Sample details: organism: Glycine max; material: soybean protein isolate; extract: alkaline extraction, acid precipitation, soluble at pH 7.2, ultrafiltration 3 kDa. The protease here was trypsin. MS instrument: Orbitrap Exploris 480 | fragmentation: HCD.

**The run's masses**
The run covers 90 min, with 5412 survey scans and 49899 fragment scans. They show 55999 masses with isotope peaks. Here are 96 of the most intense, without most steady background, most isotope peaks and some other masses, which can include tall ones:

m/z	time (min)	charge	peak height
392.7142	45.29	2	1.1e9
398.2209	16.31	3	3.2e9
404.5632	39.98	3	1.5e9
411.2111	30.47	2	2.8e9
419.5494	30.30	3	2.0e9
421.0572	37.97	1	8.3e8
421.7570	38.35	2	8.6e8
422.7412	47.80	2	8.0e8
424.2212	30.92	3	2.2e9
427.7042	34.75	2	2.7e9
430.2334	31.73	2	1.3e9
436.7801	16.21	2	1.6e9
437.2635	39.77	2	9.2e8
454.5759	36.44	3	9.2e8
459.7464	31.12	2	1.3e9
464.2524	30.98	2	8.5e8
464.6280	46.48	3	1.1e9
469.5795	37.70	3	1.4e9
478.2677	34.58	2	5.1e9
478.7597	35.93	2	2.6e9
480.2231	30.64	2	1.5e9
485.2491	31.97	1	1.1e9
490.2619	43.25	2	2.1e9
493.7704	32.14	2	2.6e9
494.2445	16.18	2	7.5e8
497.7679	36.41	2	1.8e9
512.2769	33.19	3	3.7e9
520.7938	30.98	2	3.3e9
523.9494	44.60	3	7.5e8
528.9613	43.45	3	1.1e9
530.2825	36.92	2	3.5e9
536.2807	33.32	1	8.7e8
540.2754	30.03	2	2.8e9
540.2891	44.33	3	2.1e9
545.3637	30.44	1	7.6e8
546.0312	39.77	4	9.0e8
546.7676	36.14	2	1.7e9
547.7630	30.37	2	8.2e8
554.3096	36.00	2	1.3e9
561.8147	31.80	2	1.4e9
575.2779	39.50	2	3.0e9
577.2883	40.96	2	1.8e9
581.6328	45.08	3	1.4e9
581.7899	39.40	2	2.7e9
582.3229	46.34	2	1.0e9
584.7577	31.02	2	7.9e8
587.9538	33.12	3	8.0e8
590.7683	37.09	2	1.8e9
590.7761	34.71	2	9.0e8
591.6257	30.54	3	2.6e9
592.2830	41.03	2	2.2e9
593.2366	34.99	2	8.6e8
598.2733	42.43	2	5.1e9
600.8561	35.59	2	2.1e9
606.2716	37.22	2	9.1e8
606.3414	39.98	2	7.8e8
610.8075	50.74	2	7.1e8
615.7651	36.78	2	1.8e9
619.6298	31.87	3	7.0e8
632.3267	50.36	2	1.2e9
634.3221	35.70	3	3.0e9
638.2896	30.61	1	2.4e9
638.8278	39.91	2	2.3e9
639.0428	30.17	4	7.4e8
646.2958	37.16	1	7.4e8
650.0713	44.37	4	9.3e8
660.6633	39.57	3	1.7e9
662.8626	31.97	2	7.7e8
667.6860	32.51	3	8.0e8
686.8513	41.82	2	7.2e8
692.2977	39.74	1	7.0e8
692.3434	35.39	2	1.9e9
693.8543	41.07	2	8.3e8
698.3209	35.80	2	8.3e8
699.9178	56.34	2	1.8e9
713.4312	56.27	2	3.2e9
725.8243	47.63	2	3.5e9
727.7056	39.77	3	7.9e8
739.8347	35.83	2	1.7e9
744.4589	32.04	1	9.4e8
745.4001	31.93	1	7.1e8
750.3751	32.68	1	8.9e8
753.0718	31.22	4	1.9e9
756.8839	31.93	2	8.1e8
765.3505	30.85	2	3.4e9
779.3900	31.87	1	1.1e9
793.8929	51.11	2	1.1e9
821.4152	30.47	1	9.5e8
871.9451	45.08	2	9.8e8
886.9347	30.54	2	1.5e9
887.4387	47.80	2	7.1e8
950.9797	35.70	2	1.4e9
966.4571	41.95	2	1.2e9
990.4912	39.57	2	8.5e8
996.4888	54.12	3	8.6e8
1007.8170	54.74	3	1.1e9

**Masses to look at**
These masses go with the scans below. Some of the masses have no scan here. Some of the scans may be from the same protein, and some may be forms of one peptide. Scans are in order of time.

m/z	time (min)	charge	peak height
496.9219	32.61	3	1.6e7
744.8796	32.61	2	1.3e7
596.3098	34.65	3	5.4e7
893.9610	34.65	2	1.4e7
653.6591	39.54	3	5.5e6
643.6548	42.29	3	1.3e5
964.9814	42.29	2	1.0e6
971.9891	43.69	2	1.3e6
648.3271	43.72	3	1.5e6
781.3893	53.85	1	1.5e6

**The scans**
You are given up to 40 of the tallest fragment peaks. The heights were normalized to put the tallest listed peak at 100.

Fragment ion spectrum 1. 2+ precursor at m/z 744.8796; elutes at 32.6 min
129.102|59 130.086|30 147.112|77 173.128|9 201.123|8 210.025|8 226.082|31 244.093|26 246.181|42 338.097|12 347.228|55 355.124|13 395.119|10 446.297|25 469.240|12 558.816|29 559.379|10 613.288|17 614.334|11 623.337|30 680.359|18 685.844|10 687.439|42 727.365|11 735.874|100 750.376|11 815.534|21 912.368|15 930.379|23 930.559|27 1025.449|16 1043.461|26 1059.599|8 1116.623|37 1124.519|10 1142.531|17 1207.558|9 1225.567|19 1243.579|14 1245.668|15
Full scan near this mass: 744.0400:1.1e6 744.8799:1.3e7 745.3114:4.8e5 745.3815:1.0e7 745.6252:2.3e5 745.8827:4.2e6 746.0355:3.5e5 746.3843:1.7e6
Peptide: ENEGEDKGAIVTVK (confidence 99%)
Identified fragments:
129.102|59 [y1-H2O+] 130.086|30 [y1-NH3+] 147.112|77 [y1+] 173.128|9 [internal VT-CO] 201.123|8 [internal VT] 210.025|8 [?] 226.082|31 [b2-H2O+] 244.093|26 [b2+] 246.181|42 [y2+] 338.097|12 [?] 347.228|55 [y3+] 355.124|13 [b3-H2O+] 395.119|10 [?] 446.297|25 [y4+] 469.240|12 [?] 558.816|29 [y11++] 559.379|10 [y5+] 613.288|17 [b12-H2O++] 614.334|11 [y12-H2O++] 623.337|30 [y12++] 680.359|18 [y13++] 685.844|10 [?] 687.439|42 [y7+] 727.365|11 [?] 735.874|100 [parent-H2O++] 750.376|11 [?] 815.534|21 [y8+] 912.368|15 [b9-H2O+] 930.379|23 [b9+] 930.559|27 [y9+] 1025.449|16 [b10-H2O+] 1043.461|26 [b10+] 1059.599|8 [y10+] 1116.623|37 [y11+] 1124.519|10 [b11-H2O+] 1142.531|17 [b11+] 1207.558|9 [?] 1225.567|19 [b12-H2O+] 1243.579|14 [b12+] 1245.668|15 [y12+]

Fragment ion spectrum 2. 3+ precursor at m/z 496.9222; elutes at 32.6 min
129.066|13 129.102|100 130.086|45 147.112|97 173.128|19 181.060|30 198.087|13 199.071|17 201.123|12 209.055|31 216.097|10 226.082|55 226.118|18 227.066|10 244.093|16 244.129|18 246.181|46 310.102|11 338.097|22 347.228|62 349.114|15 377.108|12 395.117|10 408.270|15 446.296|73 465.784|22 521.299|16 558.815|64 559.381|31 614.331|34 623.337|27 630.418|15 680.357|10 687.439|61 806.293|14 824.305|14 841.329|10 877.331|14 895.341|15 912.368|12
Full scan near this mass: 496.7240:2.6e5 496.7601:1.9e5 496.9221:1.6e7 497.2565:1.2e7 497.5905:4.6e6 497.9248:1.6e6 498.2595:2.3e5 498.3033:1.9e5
The same neutral mass as scan 1, in a different charge state and at about the same time. Recurring here: that scan's y2+, y3+, y4+, y5+, y7+, y11++, y12++ and y13++.
Peptide: ENEGEDKGAIVTVK (confidence 99%)
Identified fragments:
129.066|13 [internal GA] 129.102|100 [y1-H2O+] 130.086|45 [y1-NH3+] 147.112|97 [y1+] 173.128|19 [internal VT-CO] 181.060|30 [?] 198.087|13 [?] 199.071|17 [?] 201.123|12 [internal VT] 209.055|31 [?] 216.097|10 [a2+] 226.082|55 [b2-H2O+] 226.118|18 [?] 227.066|10 [b2-NH3+] 244.093|16 [b2+] 244.129|18 [internal DK] 246.181|46 [y2+] 310.102|11 [?] 338.097|22 [?] 347.228|62 [y3+] 349.114|15 [?] 377.108|12 [?] 395.117|10 [?] 408.270|15 [y8++] 446.296|73 [y4+] 465.784|22 [y9++] 521.299|16 [y10-H2O++] 558.815|64 [y11++] 559.381|31 [y5+] 614.331|34 [y12-H2O++] 623.337|27 [y12++] 630.418|15 [y6+] 680.357|10 [y13++] 687.439|61 [y7+] 806.293|14 [?] 824.305|14 [?] 841.329|10 [b8-H2O+] 877.331|14 [?] 895.341|15 [?] 912.368|12 [b9-H2O+]

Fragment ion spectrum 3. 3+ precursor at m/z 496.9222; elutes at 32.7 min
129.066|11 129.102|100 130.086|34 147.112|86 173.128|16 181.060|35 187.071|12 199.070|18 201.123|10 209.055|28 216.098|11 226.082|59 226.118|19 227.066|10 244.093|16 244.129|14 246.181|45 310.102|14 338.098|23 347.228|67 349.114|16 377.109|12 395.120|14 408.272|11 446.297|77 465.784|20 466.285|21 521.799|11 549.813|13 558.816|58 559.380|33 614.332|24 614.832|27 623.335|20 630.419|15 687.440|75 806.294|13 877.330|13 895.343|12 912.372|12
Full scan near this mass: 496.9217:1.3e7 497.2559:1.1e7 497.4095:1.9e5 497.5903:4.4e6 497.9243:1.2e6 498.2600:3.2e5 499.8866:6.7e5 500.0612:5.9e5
Same precursor as scan 2 and at about the same time. Recurring here: scan 2's y4+, y5+, y6+, y7+, y8++, y9++, y11++ and y12++.
Peptide: ENEGEDKGAIVTVK (confidence 99%)
Identified fragments:
129.066|11 [internal GA] 129.102|100 [y1-H2O+] 130.086|34 [y1-NH3+] 147.112|86 [y1+] 173.128|16 [internal VT-CO] 181.060|35 [?] 187.071|12 [internal EG] 199.070|18 [?] 201.123|10 [internal VT] 209.055|28 [?] 216.098|11 [a2+] 226.082|59 [b2-H2O+] 226.118|19 [?] 227.066|10 [b2-NH3+] 244.093|16 [b2+] 244.129|14 [internal DK] 246.181|45 [y2+] 310.102|14 [?] 338.098|23 [?] 347.228|67 [y3+] 349.114|16 [?] 377.109|12 [?] 395.120|14 [?] 408.272|11 [y8++] 446.297|77 [y4+] 465.784|20 [y9++] 466.285|21 [y9++ iso1] 521.799|11 [?] 549.813|13 [y11-H2O++] 558.816|58 [y11++] 559.380|33 [y5+] 614.332|24 [y12-H2O++] 614.832|27 [y12-H2O++ iso1] 623.335|20 [y12++] 630.419|15 [y6+] 687.440|75 [y7+] 806.294|13 [?] 877.330|13 [?] 895.343|12 [?] 912.372|12 [b9-H2O+]

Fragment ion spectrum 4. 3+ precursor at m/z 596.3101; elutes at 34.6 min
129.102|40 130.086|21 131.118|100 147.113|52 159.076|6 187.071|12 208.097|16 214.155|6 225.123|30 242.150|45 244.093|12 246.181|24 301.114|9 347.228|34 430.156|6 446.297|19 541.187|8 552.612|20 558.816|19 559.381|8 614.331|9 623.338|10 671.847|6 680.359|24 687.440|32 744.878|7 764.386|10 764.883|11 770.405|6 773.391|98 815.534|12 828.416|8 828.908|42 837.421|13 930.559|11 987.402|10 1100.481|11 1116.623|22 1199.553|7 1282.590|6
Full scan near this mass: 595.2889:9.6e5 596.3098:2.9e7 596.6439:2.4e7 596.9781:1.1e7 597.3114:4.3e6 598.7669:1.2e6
Relative to scan 2, the neutral mass is about 298.16 Da heavier. The peaks in common include that scan's y2+, y3+, y4+, y5+, y7+, y11++, y12++ and y13++.
Peptide: LQGENEGEDKGAIVTVK (confidence 99%)
Identified fragments:
129.102|40 [y1-H2O+] 130.086|21 [y1-NH3+] 131.118|100 [?] 147.113|52 [y1+] 159.076|6 [internal GE-CO] 187.071|12 [internal GE] 208.097|16 [?] 214.155|6 [a2+] 225.123|30 [b2-NH3+] 242.150|45 [b2+] 244.093|12 [internal EN] 246.181|24 [y2+] 301.114|9 [internal GEN] 347.228|34 [y3+] 430.156|6 [internal GENE] 446.297|19 [y4+] 541.187|8 [?] 552.612|20 [?] 558.816|19 [y11++] 559.381|8 [y5+] 614.331|9 [y12-H2O++] 623.338|10 [y12++] 671.847|6 [y13-NH3++] 680.359|24 [y13++] 687.440|32 [y7+] 744.878|7 [y14++] 764.386|10 [y15-H2O++] 764.883|11 [y15-NH3++] 770.405|6 [?] 773.391|98 [y15++] 815.534|12 [y8+] 828.416|8 [y16-H2O++] 828.908|42 [y16-NH3++] 837.421|13 [y16++] 930.559|11 [y9+] 987.402|10 [?] 1100.481|11 [b10+] 1116.623|22 [y11+] 1199.553|7 [?] 1282.590|6 [?]

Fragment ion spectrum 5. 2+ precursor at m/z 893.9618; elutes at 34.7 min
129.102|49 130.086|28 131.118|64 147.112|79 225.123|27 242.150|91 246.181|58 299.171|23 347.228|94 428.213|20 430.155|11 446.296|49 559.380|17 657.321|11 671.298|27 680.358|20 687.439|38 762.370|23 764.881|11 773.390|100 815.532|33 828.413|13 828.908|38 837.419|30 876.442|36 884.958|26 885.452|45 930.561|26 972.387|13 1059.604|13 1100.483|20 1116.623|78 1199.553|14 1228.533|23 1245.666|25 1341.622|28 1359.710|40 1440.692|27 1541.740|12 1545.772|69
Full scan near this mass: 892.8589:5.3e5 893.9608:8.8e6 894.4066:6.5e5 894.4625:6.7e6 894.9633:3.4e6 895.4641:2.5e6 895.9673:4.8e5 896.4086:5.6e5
The same neutral mass as scan 4, in a different charge state and at about the same time. The peaks in common include that scan's y5+, y7+, y8+, y9+, y11+, y13++, y15++ and y16++.
Peptide: LQGENEGEDKGAIVTVK (confidence 99%)
Identified fragments:
129.102|49 [y1-H2O+] 130.086|28 [y1-NH3+] 131.118|64 [?] 147.112|79 [y1+] 225.123|27 [b2-NH3+] 242.150|91 [b2+] 246.181|58 [y2+] 299.171|23 [b3+] 347.228|94 [y3+] 428.213|20 [b4+] 430.155|11 [internal GENE] 446.296|49 [y4+] 559.380|17 [y5+] 657.321|11 [?] 671.298|27 [b6+] 680.358|20 [y13++] 687.439|38 [y7+] 762.370|23 [b15-H2O++] 764.881|11 [y15-NH3++] 773.390|100 [y15++] 815.532|33 [y8+] 828.413|13 [y16-H2O++] 828.908|38 [y16-NH3++] 837.419|30 [y16++] 876.442|36 [?] 884.958|26 [parent-H2O++] 885.452|45 [parent-NH3++] 930.561|26 [y9+] 972.387|13 [b9+] 1059.604|13 [y10+] 1100.483|20 [b10+] 1116.623|78 [y11+] 1199.553|14 [?] 1228.533|23 [b12+] 1245.666|25 [y12+] 1341.622|28 [b13+] 1359.710|40 [y13+] 1440.692|27 [b14+] 1541.740|12 [b15+] 1545.772|69 [y15+]

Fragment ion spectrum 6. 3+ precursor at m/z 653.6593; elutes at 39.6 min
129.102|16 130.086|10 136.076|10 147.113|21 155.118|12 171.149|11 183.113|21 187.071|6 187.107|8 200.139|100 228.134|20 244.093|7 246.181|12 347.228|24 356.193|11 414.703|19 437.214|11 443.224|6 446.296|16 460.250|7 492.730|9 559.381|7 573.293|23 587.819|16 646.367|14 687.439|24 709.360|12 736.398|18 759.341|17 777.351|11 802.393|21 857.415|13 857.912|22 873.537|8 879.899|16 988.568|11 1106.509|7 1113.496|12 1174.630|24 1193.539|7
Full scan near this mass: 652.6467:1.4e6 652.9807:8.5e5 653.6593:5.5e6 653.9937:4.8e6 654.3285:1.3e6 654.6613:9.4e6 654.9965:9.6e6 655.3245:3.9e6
Compared with scan 5, the neutral mass is about 172.05 Da heavier. Recurring here: that scan's y1+, y2+, y3+, y4+, y5+ and y7+.
Peptide: NLQGENEGEDK[Carboxymethyl]GAIVTVK (confidence 75%)
Identified fragments:
129.102|16 [y1-H2O+] 130.086|10 [y1-NH3+] 136.076|10 [?] 147.113|21 [y1+] 155.118|12 [?] 171.149|11 [?] 183.113|21 [?] 187.071|6 [internal GE] 187.107|8 [?] 200.139|100 [a2+] 228.134|20 [b2+] 244.093|7 [internal EN] 246.181|12 [y2+] 347.228|24 [y3+] 356.193|11 [b3+] 414.703|19 [?] 437.214|11 [?] 443.224|6 [?] 446.296|16 [y4+] 460.250|7 [?] 492.730|9 [?] 559.381|7 [y5+] 573.293|23 [?] 587.819|16 [y11++] 646.367|14 [?] 687.439|24 [y7+] 709.360|12 [y13++] 736.398|18 [?] 759.341|17 [?] 777.351|11 [?] 802.393|21 [y15++] 857.415|13 [?] 857.912|22 [y16-NH3++] 873.537|8 [y8+] 879.899|16 [?] 988.568|11 [y9+] 1106.509|7 [?] 1113.496|12 [?] 1174.630|24 [y11+] 1193.539|7 [?]

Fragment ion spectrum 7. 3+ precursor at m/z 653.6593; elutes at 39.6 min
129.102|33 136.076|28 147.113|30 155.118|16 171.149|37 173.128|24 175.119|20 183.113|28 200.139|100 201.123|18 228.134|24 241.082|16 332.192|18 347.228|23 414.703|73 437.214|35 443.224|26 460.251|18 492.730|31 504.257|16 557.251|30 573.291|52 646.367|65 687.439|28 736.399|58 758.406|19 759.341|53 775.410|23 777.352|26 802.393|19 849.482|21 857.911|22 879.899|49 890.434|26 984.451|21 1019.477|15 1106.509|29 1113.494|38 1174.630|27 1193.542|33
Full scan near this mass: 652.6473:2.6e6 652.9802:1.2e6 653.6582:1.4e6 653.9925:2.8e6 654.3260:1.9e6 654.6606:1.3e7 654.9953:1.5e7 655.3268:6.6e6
Peptide: NLQGENEGEDK[Carboxymethyl]GAIVTVK (confidence 35%)
Identified fragments:
129.102|33 [y1-H2O+] 136.076|28 [?] 147.113|30 [y1+] 155.118|16 [?] 171.149|37 [?] 173.128|24 [?] 175.119|20 [?] 183.113|28 [?] 200.139|100 [a2+] 201.123|18 [?] 228.134|24 [b2+] 241.082|16 [?] 332.192|18 [?] 347.228|23 [y3+] 414.703|73 [?] 437.214|35 [?] 443.224|26 [?] 460.251|18 [?] 492.730|31 [?] 504.257|16 [?] 557.251|30 [?] 573.291|52 [?] 646.367|65 [?] 687.439|28 [y7+] 736.399|58 [?] 758.406|19 [?] 759.341|53 [?] 775.410|23 [?] 777.352|26 [?] 802.393|19 [y15++] 849.482|21 [?] 857.911|22 [y16-NH3++] 879.899|49 [?] 890.434|26 [?] 984.451|21 [?] 1019.477|15 [?] 1106.509|29 [?] 1113.494|38 [?] 1174.630|27 [y11+] 1193.542|33 [?]

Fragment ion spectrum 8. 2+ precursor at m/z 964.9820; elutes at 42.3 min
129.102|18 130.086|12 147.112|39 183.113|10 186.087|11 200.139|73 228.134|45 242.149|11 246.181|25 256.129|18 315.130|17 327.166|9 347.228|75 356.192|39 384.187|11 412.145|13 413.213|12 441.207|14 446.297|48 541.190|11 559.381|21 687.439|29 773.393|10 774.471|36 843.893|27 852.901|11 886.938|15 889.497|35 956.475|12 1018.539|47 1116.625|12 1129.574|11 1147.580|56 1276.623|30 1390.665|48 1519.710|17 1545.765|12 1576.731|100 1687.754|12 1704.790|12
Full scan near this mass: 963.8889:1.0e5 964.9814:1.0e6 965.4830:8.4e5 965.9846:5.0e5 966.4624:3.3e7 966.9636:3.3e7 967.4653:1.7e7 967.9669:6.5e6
Against scan 5, the neutral mass is about 142.04 Da heavier. Shared peaks include scan 5's y2+, y3+, y4+, y5+, y7+, y11+, y15+ and y15++. Shifted by that mass: that scan's b2+ to 384.187 (b3+ here), b3+ to 441.207 (b4+ here).
Peptide: [Formyl]-NLQGENEGEDKGAIVTVK (confidence 85%)
Identified fragments:
129.102|18 [y1-H2O+] 130.086|12 [y1-NH3+] 147.112|39 [y1+] 183.113|10 [?] 186.087|11 [?] 200.139|73 [?] 228.134|45 [a2+] 242.149|11 [internal GAI] 246.181|25 [y2+] 256.129|18 [b2+] 315.130|17 [internal QGE] 327.166|9 [?] 347.228|75 [y3+] 356.192|39 [a3+] 384.187|11 [b3+] 412.145|13 [?] 413.213|12 [a4+] 441.207|14 [b4+] 446.297|48 [y4+] 541.190|11 [?] 559.381|21 [y5+] 687.439|29 [y7+] 773.393|10 [y15++] 774.471|36 [?] 843.893|27 [?] 852.901|11 [?] 886.938|15 [?] 889.497|35 [?] 956.475|12 [parent-NH3++] 1018.539|47 [?] 1116.625|12 [y11+] 1129.574|11 [?] 1147.580|56 [?] 1276.623|30 [?] 1390.665|48 [?] 1519.710|17 [?] 1545.765|12 [y15+] 1576.731|100 [?] 1687.754|12 [?] 1704.790|12 [?]

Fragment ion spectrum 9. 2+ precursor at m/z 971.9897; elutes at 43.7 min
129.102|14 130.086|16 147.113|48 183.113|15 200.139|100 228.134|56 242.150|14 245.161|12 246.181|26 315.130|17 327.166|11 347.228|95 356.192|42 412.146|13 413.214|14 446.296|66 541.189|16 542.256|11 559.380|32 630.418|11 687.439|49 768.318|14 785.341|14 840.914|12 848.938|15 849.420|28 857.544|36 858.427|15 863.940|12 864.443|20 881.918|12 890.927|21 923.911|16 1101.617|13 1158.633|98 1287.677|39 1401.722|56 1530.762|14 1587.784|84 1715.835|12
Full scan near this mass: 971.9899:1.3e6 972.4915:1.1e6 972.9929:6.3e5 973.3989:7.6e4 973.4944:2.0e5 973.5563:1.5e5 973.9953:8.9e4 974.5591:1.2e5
Against scan 8, the neutral mass is about 14.02 Da heavier. Shared peaks include that scan's y1+, y2+, y3+, y4+, y5+ and y7+.
Peptide: NLQGENEGEDK[Acetyl]GAIVTVK (confidence 90%)
Identified fragments:
129.102|14 [y1-H2O+] 130.086|16 [y1-NH3+] 147.113|48 [y1+] 183.113|15 [?] 200.139|100 [a2+] 228.134|56 [b2+] 242.150|14 [internal LQ] 245.161|12 [?] 246.181|26 [y2+] 315.130|17 [internal QGE] 327.166|11 [?] 347.228|95 [y3+] 356.192|42 [b3+] 412.146|13 [?] 413.214|14 [b4+] 446.296|66 [y4+] 541.189|16 [?] 542.256|11 [b5+] 559.380|32 [y5+] 630.418|11 [y6+] 687.439|49 [y7+] 768.318|14 [b7-NH3+] 785.341|14 [b7+] 840.914|12 [?] 848.938|15 [?] 849.420|28 [y16-H2O++] 857.544|36 [y8+] 858.427|15 [y16++] 863.940|12 [?] 864.443|20 [?] 881.918|12 [?] 890.927|21 [?] 923.911|16 [?] 1101.617|13 [y10+] 1158.633|98 [y11+] 1287.677|39 [y12+] 1401.722|56 [y13+] 1530.762|14 [y14+] 1587.784|84 [y15+] 1715.835|12 [y16+]

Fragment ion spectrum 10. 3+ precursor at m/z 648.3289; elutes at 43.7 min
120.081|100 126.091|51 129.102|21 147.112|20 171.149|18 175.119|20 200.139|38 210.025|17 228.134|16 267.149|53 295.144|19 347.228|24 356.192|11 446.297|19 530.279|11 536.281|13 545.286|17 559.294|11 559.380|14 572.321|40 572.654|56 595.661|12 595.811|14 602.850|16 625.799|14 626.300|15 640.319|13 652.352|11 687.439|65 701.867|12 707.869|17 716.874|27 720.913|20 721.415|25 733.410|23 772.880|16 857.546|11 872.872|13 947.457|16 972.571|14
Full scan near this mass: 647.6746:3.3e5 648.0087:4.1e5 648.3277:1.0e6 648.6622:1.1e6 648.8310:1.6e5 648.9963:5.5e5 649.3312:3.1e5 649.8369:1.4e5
The same neutral mass as scan 9, in a different charge state and at about the same time. Shared peaks include that scan's b2+, b3+, y1+, y3+, y4+, y5+, y7+ and y8+.
Peptide: NLQGENEGEDK[Acetyl]GAIVTVK (confidence 90%)
Identified fragments:
120.081|100 [?] 126.091|51 [immonium K(ac)-NH3] 129.102|21 [y1-H2O+] 147.112|20 [y1+] 171.149|18 [?] 175.119|20 [?] 200.139|38 [a2+] 210.025|17 [?] 228.134|16 [b2+] 267.149|53 [?] 295.144|19 [?] 347.228|24 [y3+] 356.192|11 [b3+] 446.297|19 [y4+] 530.279|11 [?] 536.281|13 [?] 545.286|17 [?] 559.294|11 [?] 559.380|14 [y5+] 572.321|40 [?] 572.654|56 [?] 595.661|12 [?] 595.811|14 [?] 602.850|16 [?] 625.799|14 [?] 626.300|15 [?] 640.319|13 [?] 652.352|11 [?] 687.439|65 [y7+] 701.867|12 [?] 707.869|17 [?] 716.874|27 [?] 720.913|20 [?] 721.415|25 [?] 733.410|23 [?] 772.880|16 [?] 857.546|11 [y8+] 872.872|13 [?] 947.457|16 [?] 972.571|14 [y9+]

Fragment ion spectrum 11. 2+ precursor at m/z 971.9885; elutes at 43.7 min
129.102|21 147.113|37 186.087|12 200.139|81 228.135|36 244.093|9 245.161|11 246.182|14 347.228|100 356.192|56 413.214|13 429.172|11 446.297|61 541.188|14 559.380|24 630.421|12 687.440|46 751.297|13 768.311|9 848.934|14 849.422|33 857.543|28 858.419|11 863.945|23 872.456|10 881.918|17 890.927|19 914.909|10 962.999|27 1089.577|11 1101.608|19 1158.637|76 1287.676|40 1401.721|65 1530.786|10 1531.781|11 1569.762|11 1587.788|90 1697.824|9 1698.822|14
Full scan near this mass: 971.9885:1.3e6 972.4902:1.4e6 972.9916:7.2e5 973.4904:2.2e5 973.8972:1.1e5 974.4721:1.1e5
Same precursor as scan 9 and at about the same time. The peaks in common include that scan's y7+, y8+, y10+, y11+, y12+, y13+, y15+ and y16++.
Peptide: NLQGENEGEDK[Acetyl]GAIVTVK (confidence 90%)
Identified fragments:
129.102|21 [y1-H2O+] 147.113|37 [y1+] 186.087|12 [internal QG] 200.139|81 [a2+] 228.135|36 [b2+] 244.093|9 [internal EN] 245.161|11 [?] 246.182|14 [y2+] 347.228|100 [y3+] 356.192|56 [b3+] 413.214|13 [b4+] 429.172|11 [internal QGEN] 446.297|61 [y4+] 541.188|14 [?] 559.380|24 [y5+] 630.421|12 [y6+] 687.440|46 [y7+] 751.297|13 [?] 768.311|9 [b7-NH3+] 848.934|14 [?] 849.422|33 [y16-H2O++] 857.543|28 [y8+] 858.419|11 [y16++] 863.945|23 [?] 872.456|10 [?] 881.918|17 [?] 890.927|19 [?] 914.909|10 [?] 962.999|27 [?] 1089.577|11 [?] 1101.608|19 [y10+] 1158.637|76 [y11+] 1287.676|40 [y12+] 1401.721|65 [y13+] 1530.786|10 [?] 1531.781|11 [?] 1569.762|11 [y15-H2O+] 1587.788|90 [y15+] 1697.824|9 [?] 1698.822|14 [y16-NH3+]

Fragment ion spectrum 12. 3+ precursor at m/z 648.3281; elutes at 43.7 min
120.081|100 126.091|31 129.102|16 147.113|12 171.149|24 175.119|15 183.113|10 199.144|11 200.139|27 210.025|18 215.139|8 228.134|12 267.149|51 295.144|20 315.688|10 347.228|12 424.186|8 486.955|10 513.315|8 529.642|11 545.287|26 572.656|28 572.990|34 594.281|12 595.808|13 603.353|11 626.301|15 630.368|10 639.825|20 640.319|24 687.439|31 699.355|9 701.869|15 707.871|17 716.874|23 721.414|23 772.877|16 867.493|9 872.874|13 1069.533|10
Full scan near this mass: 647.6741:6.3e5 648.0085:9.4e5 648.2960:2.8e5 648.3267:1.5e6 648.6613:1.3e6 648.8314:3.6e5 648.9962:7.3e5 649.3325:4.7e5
Peptide: NLQGENEGEDK[Acetyl]GAIVTVK (confidence 35%)
Identified fragments:
120.081|100 [?] 126.091|31 [immonium K(ac)-NH3] 129.102|16 [y1-H2O+] 147.113|12 [y1+] 171.149|24 [?] 175.119|15 [?] 183.113|10 [?] 199.144|11 [?] 200.139|27 [a2+] 210.025|18 [?] 215.139|8 [y4-NH3++] 228.134|12 [b2+] 267.149|51 [?] 295.144|20 [?] 315.688|10 [?] 347.228|12 [y3+] 424.186|8 [?] 486.955|10 [?] 513.315|8 [?] 529.642|11 [?] 545.287|26 [?] 572.656|28 [?] 572.990|34 [?] 594.281|12 [?] 595.808|13 [?] 603.353|11 [?] 626.301|15 [?] 630.368|10 [?] 639.825|20 [?] 640.319|24 [?] 687.439|31 [y7+] 699.355|9 [?] 701.869|15 [?] 707.871|17 [?] 716.874|23 [?] 721.414|23 [?] 772.877|16 [?] 867.493|9 [?] 872.874|13 [?] 1069.533|10 [?]

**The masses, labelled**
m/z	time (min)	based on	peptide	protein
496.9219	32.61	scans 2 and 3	ENEGEDKGAIVTVK	GY1
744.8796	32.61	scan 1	ENEGEDKGAIVTVK	GY1
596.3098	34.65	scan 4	LQGENEGEDKGAIVTVK	GY1
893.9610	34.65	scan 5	LQGENEGEDKGAIVTVK	GY1
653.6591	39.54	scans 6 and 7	NLQGENEGEDK[Carboxymethyl]GAIVTVK (uncertain)	GY1, if the peptide is right
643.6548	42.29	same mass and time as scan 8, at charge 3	[Formyl]-NLQGENEGEDKGAIVTVK	GY1
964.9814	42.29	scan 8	[Formyl]-NLQGENEGEDKGAIVTVK	GY1
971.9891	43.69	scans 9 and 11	NLQGENEGEDK[Acetyl]GAIVTVK	GY1
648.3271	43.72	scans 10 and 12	NLQGENEGEDK[Acetyl]GAIVTVK	GY1
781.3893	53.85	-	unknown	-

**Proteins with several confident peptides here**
- Scans 1, 2, 3, 4, 5, 8, 9, 10 and 11: 3 peptides of Glycinin G1 (GY1, P04776). These scans cover residues 242-259 of its 495 residues. Scans 6, 7 and 12 may belong here too.